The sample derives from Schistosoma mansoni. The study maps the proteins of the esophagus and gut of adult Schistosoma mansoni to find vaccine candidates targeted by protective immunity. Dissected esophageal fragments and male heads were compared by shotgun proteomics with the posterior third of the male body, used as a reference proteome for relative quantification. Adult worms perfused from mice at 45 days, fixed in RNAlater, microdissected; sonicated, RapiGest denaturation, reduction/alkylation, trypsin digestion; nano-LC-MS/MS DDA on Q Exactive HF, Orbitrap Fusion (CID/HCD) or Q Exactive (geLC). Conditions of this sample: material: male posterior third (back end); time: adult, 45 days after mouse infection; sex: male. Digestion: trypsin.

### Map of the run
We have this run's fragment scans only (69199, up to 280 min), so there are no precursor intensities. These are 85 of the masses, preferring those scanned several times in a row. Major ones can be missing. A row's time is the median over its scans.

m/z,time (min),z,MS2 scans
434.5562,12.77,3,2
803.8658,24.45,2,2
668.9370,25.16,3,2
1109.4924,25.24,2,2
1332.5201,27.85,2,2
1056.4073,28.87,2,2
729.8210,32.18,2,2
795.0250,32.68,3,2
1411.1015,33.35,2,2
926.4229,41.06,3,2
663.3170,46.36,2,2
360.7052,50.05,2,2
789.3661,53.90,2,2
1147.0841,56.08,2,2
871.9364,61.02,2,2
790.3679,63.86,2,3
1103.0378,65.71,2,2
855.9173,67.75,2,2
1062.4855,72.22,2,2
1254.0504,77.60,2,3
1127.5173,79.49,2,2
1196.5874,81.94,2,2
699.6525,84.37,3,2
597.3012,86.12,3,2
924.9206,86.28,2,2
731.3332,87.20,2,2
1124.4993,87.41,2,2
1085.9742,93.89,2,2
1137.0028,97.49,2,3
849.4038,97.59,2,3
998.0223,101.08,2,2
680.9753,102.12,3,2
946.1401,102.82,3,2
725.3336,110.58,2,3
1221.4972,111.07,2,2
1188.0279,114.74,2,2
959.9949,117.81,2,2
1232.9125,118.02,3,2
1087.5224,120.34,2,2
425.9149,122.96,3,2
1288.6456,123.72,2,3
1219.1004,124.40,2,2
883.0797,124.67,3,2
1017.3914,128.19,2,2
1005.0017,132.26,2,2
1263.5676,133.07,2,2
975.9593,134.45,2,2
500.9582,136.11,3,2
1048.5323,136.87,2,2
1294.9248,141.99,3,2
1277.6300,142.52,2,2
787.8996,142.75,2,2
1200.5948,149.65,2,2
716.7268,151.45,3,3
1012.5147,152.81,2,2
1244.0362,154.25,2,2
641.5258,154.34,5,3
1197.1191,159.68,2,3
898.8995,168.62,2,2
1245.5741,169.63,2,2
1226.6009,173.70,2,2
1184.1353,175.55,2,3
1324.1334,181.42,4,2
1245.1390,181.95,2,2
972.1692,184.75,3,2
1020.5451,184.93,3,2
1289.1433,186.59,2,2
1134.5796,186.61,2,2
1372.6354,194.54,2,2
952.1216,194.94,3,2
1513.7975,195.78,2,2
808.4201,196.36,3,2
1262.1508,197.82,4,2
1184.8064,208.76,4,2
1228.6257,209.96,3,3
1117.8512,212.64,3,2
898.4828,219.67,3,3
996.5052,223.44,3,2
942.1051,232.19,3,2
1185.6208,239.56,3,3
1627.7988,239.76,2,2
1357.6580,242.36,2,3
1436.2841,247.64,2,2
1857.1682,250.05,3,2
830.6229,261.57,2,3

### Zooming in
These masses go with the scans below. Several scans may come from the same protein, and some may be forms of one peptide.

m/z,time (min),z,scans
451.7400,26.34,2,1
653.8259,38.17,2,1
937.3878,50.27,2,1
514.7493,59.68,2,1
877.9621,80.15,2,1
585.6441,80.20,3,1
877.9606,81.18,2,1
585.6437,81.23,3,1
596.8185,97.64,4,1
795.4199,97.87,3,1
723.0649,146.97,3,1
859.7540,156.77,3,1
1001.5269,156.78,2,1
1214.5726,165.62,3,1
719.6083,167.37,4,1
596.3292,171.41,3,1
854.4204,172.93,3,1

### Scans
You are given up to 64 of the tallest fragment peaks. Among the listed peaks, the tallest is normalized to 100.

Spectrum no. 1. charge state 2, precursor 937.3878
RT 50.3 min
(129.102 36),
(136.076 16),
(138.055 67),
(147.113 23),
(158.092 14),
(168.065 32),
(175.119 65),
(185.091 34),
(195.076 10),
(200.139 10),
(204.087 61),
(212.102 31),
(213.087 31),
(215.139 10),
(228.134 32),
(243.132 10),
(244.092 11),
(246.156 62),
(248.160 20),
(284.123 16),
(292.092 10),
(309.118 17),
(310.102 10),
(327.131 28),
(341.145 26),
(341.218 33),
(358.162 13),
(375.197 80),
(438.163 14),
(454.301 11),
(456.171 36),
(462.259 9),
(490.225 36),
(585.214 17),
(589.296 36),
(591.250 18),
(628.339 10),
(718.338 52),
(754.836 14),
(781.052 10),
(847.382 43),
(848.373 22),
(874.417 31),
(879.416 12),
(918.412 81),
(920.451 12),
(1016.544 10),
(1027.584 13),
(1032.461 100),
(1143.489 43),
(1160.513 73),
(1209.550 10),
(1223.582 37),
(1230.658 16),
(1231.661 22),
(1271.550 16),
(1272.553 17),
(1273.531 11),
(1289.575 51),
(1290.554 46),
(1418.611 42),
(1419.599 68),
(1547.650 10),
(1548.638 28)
Fragment matches:
  175.12 y1 +R
  246.16 y2 +A
  375.20 y3 +E
  490.23 y4 +D
  589.30 y5 +V
  718.34 y6 +E
  847.38 y7 +E
  918.41 y8 +A
  1032.46 y9 +N
  1160.51 y10 +Q
  1289.58 y11 +E
  1418.61 y12 +E
  1547.65 y13 +E
  213.09 b2 +DP
  327.13 b3 +N
  456.17 b4 +E
  585.21 b5 +E
  158.09 y1-NH3
  1143.49 y10-NH3
  1271.55 y11-H2O
  1272.55 y11-NH3
  195.08 b2-H2O
  309.12 b3-H2O
  310.10 b3-NH3
  438.16 b4-H2O
  185.09 a2
  212.10 internal-PN
  244.09 internal-NE
  341.15 internal-PNE
  358.16 internal-EEV
Interpretation: DPNEEEQNAEEVDEAR
Estimated confidence: very strong, 99%
From: Small ribosomal subunit protein uS2 (A0A3Q0KTS6)

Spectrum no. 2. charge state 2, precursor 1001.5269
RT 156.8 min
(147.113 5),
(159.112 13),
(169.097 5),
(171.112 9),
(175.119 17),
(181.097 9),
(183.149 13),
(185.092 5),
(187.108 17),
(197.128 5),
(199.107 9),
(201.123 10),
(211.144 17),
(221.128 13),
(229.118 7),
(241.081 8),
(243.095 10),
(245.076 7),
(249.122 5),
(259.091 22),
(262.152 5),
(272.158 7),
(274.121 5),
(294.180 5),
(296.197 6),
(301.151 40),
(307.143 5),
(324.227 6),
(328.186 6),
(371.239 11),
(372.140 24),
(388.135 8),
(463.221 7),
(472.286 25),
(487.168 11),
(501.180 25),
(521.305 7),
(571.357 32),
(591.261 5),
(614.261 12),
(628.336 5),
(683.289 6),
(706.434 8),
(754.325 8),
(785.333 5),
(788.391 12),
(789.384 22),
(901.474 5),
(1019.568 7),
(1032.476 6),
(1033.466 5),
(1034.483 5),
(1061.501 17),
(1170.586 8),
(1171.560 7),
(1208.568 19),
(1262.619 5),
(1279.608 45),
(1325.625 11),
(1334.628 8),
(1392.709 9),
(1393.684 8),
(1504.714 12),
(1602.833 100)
Fragment matches:
  175.12 y1 +R
  262.15 y2 +S
  472.29 y4 +PL
  571.36 y5 +V
  901.47 y8 +NTD
  1061.50 y9 +C[+57.0215]
  1208.57 y10 +F
  1279.61 y11 +A
  1602.83 y14 +PLI
  187.11 b2 +SV
  301.15 b3 +N
  169.10 b2-H2O
  159.11 a2
  183.15 internal-PL-CO
  197.13 internal-VP
  201.12 internal-LS
  211.14 internal-PL
  324.23 internal-PLI
Interpretation: SVNVPLIAFC[+57.0215]NTDVPLSR
Estimated confidence: very strong, 99%
From: Small ribosomal subunit protein uS2 (A0A3Q0KTS6)

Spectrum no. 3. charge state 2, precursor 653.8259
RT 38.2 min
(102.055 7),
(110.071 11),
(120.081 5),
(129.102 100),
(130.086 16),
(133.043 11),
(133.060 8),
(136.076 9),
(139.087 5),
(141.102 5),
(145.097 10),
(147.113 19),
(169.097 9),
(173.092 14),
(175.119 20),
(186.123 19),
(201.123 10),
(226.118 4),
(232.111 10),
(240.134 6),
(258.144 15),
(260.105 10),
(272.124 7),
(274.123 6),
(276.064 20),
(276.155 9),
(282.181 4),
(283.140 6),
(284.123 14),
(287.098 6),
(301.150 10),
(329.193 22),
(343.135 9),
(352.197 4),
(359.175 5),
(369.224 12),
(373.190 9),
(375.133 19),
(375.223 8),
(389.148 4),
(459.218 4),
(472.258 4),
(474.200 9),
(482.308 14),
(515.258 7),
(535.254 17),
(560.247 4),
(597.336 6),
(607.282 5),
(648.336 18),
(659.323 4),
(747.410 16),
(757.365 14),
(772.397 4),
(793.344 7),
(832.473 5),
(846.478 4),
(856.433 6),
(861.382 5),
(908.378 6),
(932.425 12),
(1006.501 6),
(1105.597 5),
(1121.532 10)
Fragment matches:
  147.11 y1 +K
  276.16 y2 +E
  375.22 y3 +V
  535.25 y4 +C[+57.0215]
  648.34 y5 +L
  747.41 y6 +V
  846.48 y7 +V
  1006.50 y8 +C[+57.0215]
  1121.53 y9 +D
  186.12 b2 +GK
  301.15 b3 +D
  560.25 b5 +C[+57.0215]V
  659.32 b6 +V
  772.40 b7 +L
  932.43 b8 +C[+57.0215]
  129.10 y1-H2O
  130.09 y1-NH3
  258.14 y2-H2O
  169.10 b2-NH3
  283.14 b3-H2O
  284.12 b3-NH3
  359.18 internal-C[+57.0215]VV
  373.19 internal-VLC[+57.0215]
  375.13 internal-DC[+57.0215]V
  389.15 internal-C[+57.0215]VE
  472.26 internal-C[+57.0215]VVL
  474.20 internal-DC[+57.0215]VV
  102.06 immonium E
  133.04 immonium C(cam)
Interpretation: GKDC[+57.0215]VVLC[+57.0215]VEK
Estimated confidence: very strong, 99%
From: Proteasome subunit alpha type (G4LZ69)

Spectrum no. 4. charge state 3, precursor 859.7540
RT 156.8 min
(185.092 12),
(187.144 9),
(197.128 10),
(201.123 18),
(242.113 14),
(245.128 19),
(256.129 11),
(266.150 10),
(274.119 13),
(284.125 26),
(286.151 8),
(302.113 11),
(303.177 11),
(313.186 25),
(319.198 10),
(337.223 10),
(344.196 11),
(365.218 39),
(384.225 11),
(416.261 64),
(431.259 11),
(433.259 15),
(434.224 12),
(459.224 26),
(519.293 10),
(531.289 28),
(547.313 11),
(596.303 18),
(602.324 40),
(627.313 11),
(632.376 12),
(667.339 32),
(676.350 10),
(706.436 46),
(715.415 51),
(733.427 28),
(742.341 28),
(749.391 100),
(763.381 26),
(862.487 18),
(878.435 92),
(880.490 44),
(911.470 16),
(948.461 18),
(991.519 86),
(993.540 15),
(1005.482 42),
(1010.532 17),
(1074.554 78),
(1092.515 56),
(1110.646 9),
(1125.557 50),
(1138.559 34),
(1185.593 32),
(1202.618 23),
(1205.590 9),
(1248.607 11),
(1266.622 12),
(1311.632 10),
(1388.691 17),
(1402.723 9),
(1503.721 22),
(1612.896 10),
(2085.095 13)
Fragment matches:
  303.18 y2 +QR
  416.26 y3 +I
  531.29 y4 +D
  266.15 y4++
  602.32 y5 +A
  749.39 y6 +F
  878.44 y7 +E
  991.52 y8 +L
  1138.56 y9 +M[+15.9949]
  1266.62 y10 +Q
  256.13 b3 +APS
  384.23 b4 +K
  667.34 b7 +PGE
  911.47 b9 +PF
  1010.53 b10 +V
  1125.56 b11 +D
  1311.63 b12 +W
  286.15 y2-NH3
  1074.55 y9-CH4SO
  1202.62 y10-CH4SO
  1248.61 y10-H2O
  1388.69 y11-CH4SO
  1503.72 y12-CH4SO
  185.09 internal-PS
  245.13 internal-PF
  274.12 internal-DW-CO
  284.13 internal-PGE
  302.11 internal-DW
  313.19 internal-PSK
  344.20 internal-PFV
  459.22 internal-PFVD
  596.30 internal-PSKPGE
  627.31 internal-PGEPFV
Interpretation: APSKPGEPFVDWQM[+15.9949]LEFADIQR
Estimated confidence: very strong, 99%
From: Proteasome subunit alpha type (G4LZ69)

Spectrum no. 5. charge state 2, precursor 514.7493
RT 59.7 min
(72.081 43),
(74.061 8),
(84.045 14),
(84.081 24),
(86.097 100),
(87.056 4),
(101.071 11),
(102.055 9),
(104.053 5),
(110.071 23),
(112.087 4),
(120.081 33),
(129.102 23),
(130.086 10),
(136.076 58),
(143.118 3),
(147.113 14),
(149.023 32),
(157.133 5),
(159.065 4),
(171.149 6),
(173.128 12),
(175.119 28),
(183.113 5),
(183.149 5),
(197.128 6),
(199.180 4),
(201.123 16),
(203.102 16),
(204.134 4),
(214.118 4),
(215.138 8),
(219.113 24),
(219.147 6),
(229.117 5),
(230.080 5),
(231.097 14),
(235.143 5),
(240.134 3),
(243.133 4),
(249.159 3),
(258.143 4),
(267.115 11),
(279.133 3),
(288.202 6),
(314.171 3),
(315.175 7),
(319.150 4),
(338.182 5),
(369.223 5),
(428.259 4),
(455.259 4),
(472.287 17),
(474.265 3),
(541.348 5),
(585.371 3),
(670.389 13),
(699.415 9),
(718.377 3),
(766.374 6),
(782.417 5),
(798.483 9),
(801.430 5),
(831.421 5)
Fragment matches: no ion series assigned
Interpretation: unidentified

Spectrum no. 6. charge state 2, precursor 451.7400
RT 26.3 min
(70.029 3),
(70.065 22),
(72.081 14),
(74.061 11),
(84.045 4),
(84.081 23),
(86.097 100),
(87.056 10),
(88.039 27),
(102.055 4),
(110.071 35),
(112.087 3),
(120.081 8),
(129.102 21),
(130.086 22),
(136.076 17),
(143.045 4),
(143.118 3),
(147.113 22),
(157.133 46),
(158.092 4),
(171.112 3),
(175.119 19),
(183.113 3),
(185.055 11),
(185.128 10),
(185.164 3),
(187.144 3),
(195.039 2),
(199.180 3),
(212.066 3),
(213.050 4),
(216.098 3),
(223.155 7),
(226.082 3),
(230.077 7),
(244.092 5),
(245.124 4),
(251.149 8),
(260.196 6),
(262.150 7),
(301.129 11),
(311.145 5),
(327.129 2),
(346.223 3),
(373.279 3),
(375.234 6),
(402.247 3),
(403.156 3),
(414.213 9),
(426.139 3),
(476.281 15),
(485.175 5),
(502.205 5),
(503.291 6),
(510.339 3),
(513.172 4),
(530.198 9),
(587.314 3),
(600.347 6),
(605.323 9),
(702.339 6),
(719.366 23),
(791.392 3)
Fragment matches:
  147.11 y1 +K
  260.20 y2 +I
  373.28 y3 +I
  510.34 y4 +H
  230.08 b2 +DN
  530.20 b4 +YH
  129.10 y1-H2O
  130.09 y1-NH3
  212.07 b2-H2O
  213.05 b2-NH3
  513.17 b4-NH3
  88.04 a1
  502.21 a4
  414.21 internal-YHI
  84.08 immonium K-NH3
  86.10 immonium L/I
  87.06 immonium N
  110.07 immonium H
  136.08 immonium Y
Interpretation: DNYHIIK
Estimated confidence: very strong, 99%
From: Small ribosomal subunit protein uS2 (A0A3Q0KTS6)
Looks chimeric with: ALNETLSR (2+), giving y1 175.12, b2 185.13, y2 262.15, y3 375.23, y4 476.28, y5 605.32, y6 719.37

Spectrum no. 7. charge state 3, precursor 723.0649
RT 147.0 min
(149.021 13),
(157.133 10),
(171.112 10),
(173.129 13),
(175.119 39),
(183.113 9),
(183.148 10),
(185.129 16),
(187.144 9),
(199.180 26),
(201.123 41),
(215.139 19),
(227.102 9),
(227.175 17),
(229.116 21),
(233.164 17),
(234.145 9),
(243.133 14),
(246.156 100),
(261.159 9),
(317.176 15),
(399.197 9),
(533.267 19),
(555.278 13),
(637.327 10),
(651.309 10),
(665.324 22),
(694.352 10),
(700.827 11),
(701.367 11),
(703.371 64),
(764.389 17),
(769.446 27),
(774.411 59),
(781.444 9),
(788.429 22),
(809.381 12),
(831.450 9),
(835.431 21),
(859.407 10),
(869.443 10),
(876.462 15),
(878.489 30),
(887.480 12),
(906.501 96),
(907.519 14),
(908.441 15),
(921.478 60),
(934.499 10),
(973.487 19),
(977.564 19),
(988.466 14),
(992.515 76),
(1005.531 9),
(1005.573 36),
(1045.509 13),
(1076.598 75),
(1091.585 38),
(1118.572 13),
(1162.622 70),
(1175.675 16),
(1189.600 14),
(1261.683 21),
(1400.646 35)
Fragment matches:
  175.12 y1 +R
  246.16 y2 +A
  533.27 y5 +TAD
  703.37 y7 +GL
  774.41 y8 +A
  921.48 y9 +F
  992.52 y10 +A
  1091.59 y11 +V
  1162.62 y12 +A
  1261.68 y13 +V
  769.45 b7
  906.50 b8 +H
  1005.57 b9 +V
  1076.60 b10 +A
  1175.68 b11 +V
  157.13 internal-IA-CO
  171.11 internal-VA
  185.13 internal-IA
  187.14 internal-LT-CO
  199.18 internal-LL-CO
  201.12 internal-LD-CO
  215.14 internal-LT
  227.18 internal-LL
  229.12 internal-LD
Interpretation: KIALLDDHVAVAFAGLTADAR
Estimated confidence: very strong, 99%
From: Proteasome subunit alpha type (G4LZ69)

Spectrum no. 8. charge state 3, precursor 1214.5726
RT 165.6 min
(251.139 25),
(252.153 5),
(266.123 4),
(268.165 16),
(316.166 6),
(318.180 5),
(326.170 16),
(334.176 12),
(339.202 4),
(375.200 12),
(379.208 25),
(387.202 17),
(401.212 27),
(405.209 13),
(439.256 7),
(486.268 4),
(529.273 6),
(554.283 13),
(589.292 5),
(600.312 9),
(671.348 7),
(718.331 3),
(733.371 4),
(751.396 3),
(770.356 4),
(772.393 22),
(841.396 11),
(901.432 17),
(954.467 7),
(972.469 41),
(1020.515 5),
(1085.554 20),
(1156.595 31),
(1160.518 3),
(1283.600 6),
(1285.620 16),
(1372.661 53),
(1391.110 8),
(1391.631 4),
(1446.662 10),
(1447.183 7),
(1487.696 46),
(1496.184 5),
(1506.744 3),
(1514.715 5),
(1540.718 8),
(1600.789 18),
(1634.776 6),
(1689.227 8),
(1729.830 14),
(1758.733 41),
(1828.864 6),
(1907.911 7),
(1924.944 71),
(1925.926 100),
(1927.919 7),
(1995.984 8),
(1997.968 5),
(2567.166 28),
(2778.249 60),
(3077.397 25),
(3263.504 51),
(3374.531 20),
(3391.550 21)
Against scan 1, the neutral mass is about 1767.93 Da heavier. Shared peaks include scan 1's y3, y5, y6 and y10.
Fragment matches:
  375.20 y3 +EAR
  589.29 y5 +VD
  718.33 y6 +E
  1160.52 y10
  1758.73 y15
  1283.60 y21++
  2778.25 y23 +PD
  3077.40 y26 +SVL
  3263.50 y27 +W
  3391.55 y28 +Q
  379.21 b3 +LHQ
  751.40 b6 +WSV
  3374.53 y28-NH3
  733.37 b6-H2O
  326.17 internal-LPD
  439.26 internal-LPDL
  486.27 internal-WSVL
Interpretation: LHQWSVLPDLFLYRDPNEEEQNAEEVDEAR
Estimated confidence: strong, 90%
From: Small ribosomal subunit protein uS2 (A0A3Q0KTS6)
Looks chimeric with: VSVFAPVELDSEALAETAAQPER (2+), giving y3 401.21, y4 529.27, y5 600.31, y6 671.35, y7 772.39, y8 901.43, y9 972.47, y10 1085.55, y11 1156.60, y13 1372.66, y14 1487.70, y16 1729.83

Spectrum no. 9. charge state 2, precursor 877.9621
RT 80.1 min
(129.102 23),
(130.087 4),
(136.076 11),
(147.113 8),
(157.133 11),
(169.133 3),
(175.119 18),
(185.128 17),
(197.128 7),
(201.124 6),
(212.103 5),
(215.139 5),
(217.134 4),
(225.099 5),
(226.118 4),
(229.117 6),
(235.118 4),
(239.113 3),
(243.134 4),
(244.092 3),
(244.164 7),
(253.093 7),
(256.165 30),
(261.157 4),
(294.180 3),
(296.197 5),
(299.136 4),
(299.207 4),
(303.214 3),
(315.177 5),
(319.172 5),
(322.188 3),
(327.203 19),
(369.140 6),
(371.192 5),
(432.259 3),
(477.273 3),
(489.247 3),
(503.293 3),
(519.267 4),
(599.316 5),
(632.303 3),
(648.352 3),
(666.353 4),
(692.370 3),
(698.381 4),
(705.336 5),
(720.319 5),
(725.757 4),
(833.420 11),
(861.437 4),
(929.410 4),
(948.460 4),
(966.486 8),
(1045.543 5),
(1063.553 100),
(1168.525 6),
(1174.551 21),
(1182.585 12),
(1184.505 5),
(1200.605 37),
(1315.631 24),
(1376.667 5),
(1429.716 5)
Fragment matches:
  175.12 y1 +R
  319.17 y3 +GS
  432.26 y4 +I
  503.29 y5 +A
  666.35 y6 +Y
  1063.55 y10
  1200.61 y11 +H
  1315.63 y12 +D
  185.13 b2 +AI
  256.17 b3 +A
  327.20 b4 +A
  692.37 b7 +IDH
  648.35 y6-H2O
  1045.54 y10-H2O
  157.13 a2
  299.21 a4
  201.12 internal-ID-CO
  225.10 internal-DH-CO
  229.12 internal-ID
  235.12 internal-HP
  253.09 internal-DH
  299.14 internal-PSN
  371.19 internal-AAID
  632.30 internal-PSNVYA
  136.08 immonium Y
Interpretation: AIAAIDHPSNVYAIGSR
Estimated confidence: very strong, 99%
From: Small ribosomal subunit protein uS2 (A0A3Q0KTS6)

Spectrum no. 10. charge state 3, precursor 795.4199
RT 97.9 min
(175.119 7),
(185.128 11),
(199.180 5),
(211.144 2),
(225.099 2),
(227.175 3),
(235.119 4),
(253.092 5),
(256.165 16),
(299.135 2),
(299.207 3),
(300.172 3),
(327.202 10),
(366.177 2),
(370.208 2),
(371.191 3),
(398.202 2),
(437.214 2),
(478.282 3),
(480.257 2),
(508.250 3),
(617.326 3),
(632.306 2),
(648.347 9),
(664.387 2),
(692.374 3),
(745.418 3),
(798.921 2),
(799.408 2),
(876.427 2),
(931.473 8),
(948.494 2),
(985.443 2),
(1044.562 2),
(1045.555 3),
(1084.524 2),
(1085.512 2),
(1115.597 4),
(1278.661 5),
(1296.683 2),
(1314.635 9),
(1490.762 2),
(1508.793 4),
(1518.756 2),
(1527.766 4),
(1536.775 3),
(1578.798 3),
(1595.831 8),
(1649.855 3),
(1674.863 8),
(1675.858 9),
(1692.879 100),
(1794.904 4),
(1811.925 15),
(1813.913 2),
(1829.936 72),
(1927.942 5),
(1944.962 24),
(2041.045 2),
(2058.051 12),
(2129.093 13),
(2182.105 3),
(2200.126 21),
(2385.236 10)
Compared with scan 9, this peptide measures about 629.33 Da heavier. Recurring here: scan 9's b2, b3, b4, b7 and y1. Shifted by that mass: that scan's y3 to 948.49 (y8 here), y10 to 1692.88 (y15 here), y11 to 1829.94 (y16 here), y12 to 1944.96 (y17 here).
Fragment matches:
  175.12 y1 +R
  648.35 y5
  948.49 y8 +GSR
  1508.79 y13
  1595.83 y14 +S
  1692.88 y15 +P
  1829.94 y16 +H
  1944.96 y17 +D
  2058.05 y18 +I
  2129.09 y19 +A
  2200.13 y20 +A
  185.13 b2 +AI
  256.17 b3 +A
  327.20 b4 +A
  692.37 b7 +IDH
  931.47 y8-NH3
  1044.56 y9-NH3
  1115.60 y10-NH3
  1278.66 y11-NH3
  1578.80 y14-NH3
  1674.86 y15-H2O
  1675.86 y15-NH3
  1811.93 y16-H2O
  1927.94 y17-NH3
  2182.11 y20-H2O
  299.21 a4
  225.10 internal-DH-CO
  235.12 internal-HP
  253.09 internal-DH
  299.14 internal-PSN
  366.18 internal-IDH
  371.19 internal-AAID
  398.20 internal-PSNV
  437.21 internal-AIDH
  632.31 internal-PSNVYA
Interpretation: AIAAIDHPSNVYAIGSRPFTQR
Estimated confidence: very strong, 99%
From: Small ribosomal subunit protein uS2 (A0A3Q0KTS6)

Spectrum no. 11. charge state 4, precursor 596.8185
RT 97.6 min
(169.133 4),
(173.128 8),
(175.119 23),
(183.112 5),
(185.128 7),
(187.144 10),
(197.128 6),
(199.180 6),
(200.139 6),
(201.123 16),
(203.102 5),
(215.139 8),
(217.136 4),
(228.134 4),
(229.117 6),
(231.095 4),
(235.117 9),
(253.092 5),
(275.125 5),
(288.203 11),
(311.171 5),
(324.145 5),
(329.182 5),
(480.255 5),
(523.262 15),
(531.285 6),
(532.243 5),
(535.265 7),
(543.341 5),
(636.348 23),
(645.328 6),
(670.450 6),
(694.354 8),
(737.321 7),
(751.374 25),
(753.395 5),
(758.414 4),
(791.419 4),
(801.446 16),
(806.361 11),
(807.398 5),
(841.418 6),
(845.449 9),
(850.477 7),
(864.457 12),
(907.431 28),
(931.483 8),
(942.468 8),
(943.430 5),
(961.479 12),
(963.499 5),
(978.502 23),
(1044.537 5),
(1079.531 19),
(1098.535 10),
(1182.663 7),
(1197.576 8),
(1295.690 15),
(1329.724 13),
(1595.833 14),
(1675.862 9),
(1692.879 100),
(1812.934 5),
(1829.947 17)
Same neutral mass as scan 10, at another charge and at about the same time. Recurring here: that scan's b2, y1, y14, y15 and y16.
Fragment matches:
  175.12 y1 +R
  1295.69 y11
  1595.83 y14 +SNV
  1692.88 y15 +P
  1829.95 y16 +H
  185.13 b2 +AI
  931.48 y8-NH3
  1675.86 y15-NH3
  1812.93 y16-NH3
  329.18 internal-AIGS
Interpretation: AIAAIDHPSNVYAIGSRPFTQR
Estimated confidence: strong, 90%
From: Small ribosomal subunit protein uS2 (A0A3Q0KTS6)

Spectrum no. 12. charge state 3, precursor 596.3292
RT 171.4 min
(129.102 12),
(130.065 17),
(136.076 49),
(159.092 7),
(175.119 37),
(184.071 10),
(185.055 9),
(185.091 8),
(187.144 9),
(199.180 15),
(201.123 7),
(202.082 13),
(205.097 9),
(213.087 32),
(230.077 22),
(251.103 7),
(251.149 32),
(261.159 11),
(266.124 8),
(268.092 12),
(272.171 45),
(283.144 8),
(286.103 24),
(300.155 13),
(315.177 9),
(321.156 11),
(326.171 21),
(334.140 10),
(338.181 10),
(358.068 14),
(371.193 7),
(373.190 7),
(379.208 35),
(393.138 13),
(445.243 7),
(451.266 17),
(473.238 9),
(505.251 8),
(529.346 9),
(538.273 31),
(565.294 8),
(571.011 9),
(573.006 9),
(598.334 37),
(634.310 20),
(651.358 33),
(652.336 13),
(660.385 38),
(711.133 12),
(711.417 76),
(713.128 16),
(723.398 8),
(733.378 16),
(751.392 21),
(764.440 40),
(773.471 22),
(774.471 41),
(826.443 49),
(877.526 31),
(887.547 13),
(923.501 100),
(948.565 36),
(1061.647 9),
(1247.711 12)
Against scan 8, the neutral mass is about 1854.73 Da lighter. The peaks in common include scan 8's b3 and b6. Moved by the same mass: that scan's y23 to 923.50 (y7 here).
Fragment matches:
  175.12 y1 +R
  338.18 y2 +Y
  451.27 y3 +L
  598.33 y4 +F
  711.42 y5 +L
  826.44 y6 +D
  923.50 y7 +P
  251.15 b2 +LH
  379.21 b3 +Q
  565.29 b4 +W
  283.14 b4++
  751.39 b6 +SV
  321.16 y2-NH3
  634.31 b5-H2O
  733.38 b6-H2O
  185.09 internal-PD-CO
  213.09 internal-PD
  261.16 internal-LF
  266.12 internal-HQ
  326.17 internal-LPD
  373.19 internal-WSV
  473.24 internal-PDLF
  136.08 immonium Y
  159.09 immonium W
Interpretation: LHQWSVLPDLFLYR
Estimated confidence: strong, 90%
From: Small ribosomal subunit protein uS2 (A0A3Q0KTS6)
Looks chimeric with: NDYFGELALILHEPR (3+), giving b2 230.08, y2 272.17, b3 393.14, y4 538.27, y5 651.36, y6 764.44, y7 877.53, y8 948.57, y9 1061.65, y11 1247.71

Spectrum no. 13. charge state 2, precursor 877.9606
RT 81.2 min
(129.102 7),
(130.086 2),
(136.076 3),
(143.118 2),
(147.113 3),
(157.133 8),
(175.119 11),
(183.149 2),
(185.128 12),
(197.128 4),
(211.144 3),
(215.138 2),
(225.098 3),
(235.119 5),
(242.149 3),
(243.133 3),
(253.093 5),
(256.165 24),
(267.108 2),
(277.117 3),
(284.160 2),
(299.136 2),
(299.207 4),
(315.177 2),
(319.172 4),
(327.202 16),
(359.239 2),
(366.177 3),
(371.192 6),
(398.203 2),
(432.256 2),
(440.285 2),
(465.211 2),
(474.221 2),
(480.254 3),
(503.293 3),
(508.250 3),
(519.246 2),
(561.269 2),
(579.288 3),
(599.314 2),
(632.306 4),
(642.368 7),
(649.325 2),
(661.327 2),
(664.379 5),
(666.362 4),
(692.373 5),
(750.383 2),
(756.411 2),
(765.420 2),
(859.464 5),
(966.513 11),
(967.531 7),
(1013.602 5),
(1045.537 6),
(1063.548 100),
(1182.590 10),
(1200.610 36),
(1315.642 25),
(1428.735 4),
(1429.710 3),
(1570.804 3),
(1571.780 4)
Same precursor as scan 9. Recurring here: that scan's y1, y3, y4, y5, y6, y10, y11 and y12.
Fragment matches:
  175.12 y1 +R
  319.17 y3 +GS
  432.26 y4 +I
  503.29 y5 +A
  666.36 y6 +Y
  765.42 y7 +V
  1063.55 y10 +PSN
  1200.61 y11 +H
  1315.64 y12 +D
  1428.74 y13 +I
  750.38 y14++ +A
  1570.80 y15 +A
  185.13 b2 +AI
  256.17 b3 +A
  327.20 b4 +A
  440.29 b5 +I
  692.37 b7 +DH
  649.33 y6-NH3
  1045.54 y10-H2O
  1182.59 y11-H2O
  157.13 a2
  299.21 a4
  664.38 a7
  225.10 internal-DH-CO
  235.12 internal-HP
  242.15 internal-AIG
  253.09 internal-DH
  299.14 internal-PSN
  366.18 internal-IDH
  371.19 internal-AAID
  398.20 internal-PSNV
  561.27 internal-PSNVY
  632.31 internal-PSNVYA
  136.08 immonium Y
Interpretation: AIAAIDHPSNVYAIGSR
Estimated confidence: very strong, 99%
From: Small ribosomal subunit protein uS2 (A0A3Q0KTS6)

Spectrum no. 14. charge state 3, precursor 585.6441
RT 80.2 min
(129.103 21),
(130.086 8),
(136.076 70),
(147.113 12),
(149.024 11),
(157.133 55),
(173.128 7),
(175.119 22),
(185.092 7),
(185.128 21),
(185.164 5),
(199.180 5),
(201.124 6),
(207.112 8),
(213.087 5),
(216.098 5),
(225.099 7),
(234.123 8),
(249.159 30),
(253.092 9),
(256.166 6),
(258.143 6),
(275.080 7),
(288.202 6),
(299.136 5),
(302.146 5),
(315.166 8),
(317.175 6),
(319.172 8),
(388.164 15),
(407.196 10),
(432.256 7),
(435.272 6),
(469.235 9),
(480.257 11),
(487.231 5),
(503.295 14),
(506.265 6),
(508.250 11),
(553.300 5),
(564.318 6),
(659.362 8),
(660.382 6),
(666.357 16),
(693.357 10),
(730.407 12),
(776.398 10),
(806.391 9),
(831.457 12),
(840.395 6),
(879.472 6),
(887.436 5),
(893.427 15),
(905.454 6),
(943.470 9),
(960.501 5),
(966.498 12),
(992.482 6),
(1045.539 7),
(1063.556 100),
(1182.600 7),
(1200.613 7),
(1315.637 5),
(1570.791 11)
The same neutral mass as scan 9, in a different charge state and at about the same time. Shared peaks include that scan's y1, y3, y4, y5, y6, y10, y11 and y12.
Fragment matches:
  175.12 y1 +R
  319.17 y3 +GS
  432.26 y4 +I
  503.30 y5 +A
  666.36 y6 +Y
  879.47 y8 +NV
  966.50 y9 +S
  1063.56 y10 +P
  1200.61 y11 +H
  1315.64 y12 +D
  1570.79 y15 +AAI
  185.13 b2 +AI
  256.17 b3 +A
  302.15 y3-NH3
  1045.54 y10-H2O
  1182.60 y11-H2O
  157.13 a2
  185.09 internal-PS
  225.10 internal-DH-CO
  253.09 internal-DH
  258.14 internal-IGS
  299.14 internal-PSN
  136.08 immonium Y
Interpretation: AIAAIDHPSNVYAIGSR
Estimated confidence: very strong, 99%
From: Small ribosomal subunit protein uS2 (A0A3Q0KTS6)

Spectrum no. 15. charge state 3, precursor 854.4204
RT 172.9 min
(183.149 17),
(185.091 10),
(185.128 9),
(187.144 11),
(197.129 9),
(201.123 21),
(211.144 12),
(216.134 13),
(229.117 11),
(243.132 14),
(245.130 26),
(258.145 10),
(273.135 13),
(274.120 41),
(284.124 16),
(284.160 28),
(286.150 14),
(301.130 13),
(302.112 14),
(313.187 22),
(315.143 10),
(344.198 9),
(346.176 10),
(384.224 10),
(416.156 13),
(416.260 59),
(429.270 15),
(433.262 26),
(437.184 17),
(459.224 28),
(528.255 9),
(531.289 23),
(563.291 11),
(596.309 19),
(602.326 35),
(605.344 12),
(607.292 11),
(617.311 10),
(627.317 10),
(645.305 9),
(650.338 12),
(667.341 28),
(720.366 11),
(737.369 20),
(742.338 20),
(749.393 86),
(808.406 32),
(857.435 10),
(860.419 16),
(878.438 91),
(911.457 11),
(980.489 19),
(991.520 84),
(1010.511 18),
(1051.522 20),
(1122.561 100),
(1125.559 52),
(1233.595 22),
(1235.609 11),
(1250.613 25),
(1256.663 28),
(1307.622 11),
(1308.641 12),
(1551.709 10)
Compared with scan 4, the neutral mass is about 16.00 Da lighter. Shared peaks include scan 4's b9, b11, y3, y4, y5, y6, y7 and y8. Moved by the same mass: scan 4's y9 to 1122.56, y10 to 1250.61.
Fragment matches:
  416.26 y3 +IQR
  531.29 y4 +D
  602.33 y5 +A
  749.39 y6 +F
  878.44 y7 +E
  991.52 y8 +L
  1122.56 y9 +M
  1250.61 y10 +Q
  1551.71 y12 +DW
  384.22 b4
  667.34 b7 +PGE
  911.46 b9 +PF
  1125.56 b11 +VD
  286.15 y2-NH3
  860.42 y7-H2O
  1233.60 y10-NH3
  185.09 internal-PS
  201.12 internal-DI-CO
  216.13 internal-SK
  229.12 internal-DI
  243.13 internal-LE
  245.13 internal-PF
  274.12 internal-DW-CO
  284.12 internal-PGE
  302.11 internal-DW
  313.19 internal-PSK
  315.14 internal-WQ
  344.20 internal-PFV
  459.22 internal-PFVD
  627.32 internal-PGEPFV
  645.31 internal-PFVDW
Interpretation: APSKPGEPFVDWQMLEFADIQR
Estimated confidence: very strong, 99%
From: Proteasome subunit alpha type (G4LZ69)

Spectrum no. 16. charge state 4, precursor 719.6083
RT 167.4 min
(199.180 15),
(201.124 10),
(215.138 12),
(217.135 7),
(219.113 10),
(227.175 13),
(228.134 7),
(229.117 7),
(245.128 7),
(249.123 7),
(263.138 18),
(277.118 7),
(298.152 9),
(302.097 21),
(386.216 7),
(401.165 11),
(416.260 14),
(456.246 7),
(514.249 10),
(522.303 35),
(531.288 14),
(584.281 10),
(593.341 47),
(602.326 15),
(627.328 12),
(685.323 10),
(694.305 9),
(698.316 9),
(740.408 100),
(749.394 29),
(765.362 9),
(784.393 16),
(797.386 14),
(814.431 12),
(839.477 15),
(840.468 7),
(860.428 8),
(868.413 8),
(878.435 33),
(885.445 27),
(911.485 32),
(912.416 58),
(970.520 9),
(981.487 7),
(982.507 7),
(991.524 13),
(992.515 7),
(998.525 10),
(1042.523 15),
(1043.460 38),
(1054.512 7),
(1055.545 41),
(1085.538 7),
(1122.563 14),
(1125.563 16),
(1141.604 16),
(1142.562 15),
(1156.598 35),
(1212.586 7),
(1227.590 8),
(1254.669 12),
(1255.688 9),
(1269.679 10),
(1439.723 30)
Relative to scan 15, the neutral mass is about 314.16 Da heavier. Shared peaks include scan 15's y3, y4, y5, y6, y7, y8 and y9. Moved by the same mass: scan 15's b11 to 1439.72 (b13 here).
Fragment matches:
  416.26 y3 +IQR
  531.29 y4 +D
  602.33 y5 +A
  749.39 y6 +F
  878.44 y7 +E
  991.52 y8 +L
  1122.56 y9 +M
  386.22 b3 +WKA
  1439.72 b13
  860.43 y7-H2O
  298.15 b2-NH3
Interpretation: WKAPSKPGEPFVDWQMLEFADIQR
Estimated confidence: strong, 90%
From: Proteasome subunit alpha type (G4LZ69)

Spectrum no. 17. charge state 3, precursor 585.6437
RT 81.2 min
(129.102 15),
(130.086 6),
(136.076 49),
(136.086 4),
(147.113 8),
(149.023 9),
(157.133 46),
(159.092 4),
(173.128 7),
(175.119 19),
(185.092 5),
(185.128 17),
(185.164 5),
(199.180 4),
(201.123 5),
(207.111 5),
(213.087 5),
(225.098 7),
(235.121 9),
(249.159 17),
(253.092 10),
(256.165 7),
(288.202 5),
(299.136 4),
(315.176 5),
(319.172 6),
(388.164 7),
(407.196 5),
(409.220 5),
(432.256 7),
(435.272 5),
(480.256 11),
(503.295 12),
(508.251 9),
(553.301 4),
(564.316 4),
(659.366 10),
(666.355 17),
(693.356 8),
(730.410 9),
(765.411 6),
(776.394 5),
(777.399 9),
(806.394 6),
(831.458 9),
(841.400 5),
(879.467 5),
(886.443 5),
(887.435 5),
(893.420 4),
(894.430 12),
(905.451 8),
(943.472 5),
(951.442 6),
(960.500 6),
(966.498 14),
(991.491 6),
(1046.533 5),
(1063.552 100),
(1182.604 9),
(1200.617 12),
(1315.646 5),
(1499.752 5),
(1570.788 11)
Same neutral mass as scan 9, in a different charge state. The peaks in common include scan 9's y1, y3, y4, y5, y6, y10, y11 and y12.
Fragment matches:
  175.12 y1 +R
  319.17 y3 +GS
  432.26 y4 +I
  503.30 y5 +A
  666.36 y6 +Y
  879.47 y8 +NV
  966.50 y9 +S
  1063.55 y10 +P
  1200.62 y11 +H
  1315.65 y12 +D
  1499.75 y14 +AI
  1570.79 y15 +A
  185.13 b2 +AI
  256.17 b3 +A
  1046.53 y10-NH3
  1182.60 y11-H2O
  157.13 a2
  185.09 internal-PS
  225.10 internal-DH-CO
  235.12 internal-HP
  253.09 internal-DH
  299.14 internal-PSN
  136.08 immonium Y
Interpretation: AIAAIDHPSNVYAIGSR
Estimated confidence: very strong, 99%
From: Small ribosomal subunit protein uS2 (A0A3Q0KTS6)

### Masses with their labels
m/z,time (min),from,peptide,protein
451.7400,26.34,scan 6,DNYHIIK,Small ribosomal subunit protein uS2 (A0A3Q0KTS6)
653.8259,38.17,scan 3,GKDC[+57.0215]VVLC[+57.0215]VEK,Proteasome subunit alpha type (G4LZ69)
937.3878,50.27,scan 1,DPNEEEQNAEEVDEAR,Small ribosomal subunit protein uS2 (A0A3Q0KTS6)
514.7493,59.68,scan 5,unknown,-
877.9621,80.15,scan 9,AIAAIDHPSNVYAIGSR,Small ribosomal subunit protein uS2 (A0A3Q0KTS6)
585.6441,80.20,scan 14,AIAAIDHPSNVYAIGSR,Small ribosomal subunit protein uS2 (A0A3Q0KTS6)
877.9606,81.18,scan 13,AIAAIDHPSNVYAIGSR,Small ribosomal subunit protein uS2 (A0A3Q0KTS6)
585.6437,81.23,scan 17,AIAAIDHPSNVYAIGSR,Small ribosomal subunit protein uS2 (A0A3Q0KTS6)
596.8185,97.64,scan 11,AIAAIDHPSNVYAIGSRPFTQR,Small ribosomal subunit protein uS2 (A0A3Q0KTS6)
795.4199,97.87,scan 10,AIAAIDHPSNVYAIGSRPFTQR,Small ribosomal subunit protein uS2 (A0A3Q0KTS6)
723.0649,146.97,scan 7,KIALLDDHVAVAFAGLTADAR,Proteasome subunit alpha type (G4LZ69)
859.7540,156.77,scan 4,APSKPGEPFVDWQM[+15.9949]LEFADIQR,Proteasome subunit alpha type (G4LZ69)
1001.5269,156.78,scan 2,SVNVPLIAFC[+57.0215]NTDVPLSR,Small ribosomal subunit protein uS2 (A0A3Q0KTS6)
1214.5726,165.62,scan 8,LHQWSVLPDLFLYRDPNEEEQNAEEVDEAR,Small ribosomal subunit protein uS2 (A0A3Q0KTS6)
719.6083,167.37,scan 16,WKAPSKPGEPFVDWQMLEFADIQR,Proteasome subunit alpha type (G4LZ69)
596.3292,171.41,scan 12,LHQWSVLPDLFLYR,Small ribosomal subunit protein uS2 (A0A3Q0KTS6)
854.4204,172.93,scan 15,APSKPGEPFVDWQMLEFADIQR,Proteasome subunit alpha type (G4LZ69)

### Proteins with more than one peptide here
- Scans 1, 2, 6, 8, 9, 10, 11, 12, 13, 14 and 17: 7 peptides of Small ribosomal subunit protein uS2 (A0A3Q0KTS6). These scans cover residues 44-50, 64-85, 139-156 and 192-221 of its 279 residues.
- Scans 3, 4, 7, 15 and 16: 4 peptides of Proteasome subunit alpha type (G4LZ69). These scans cover residues 39-49, 63-83 and 215-238 of its 264 residues.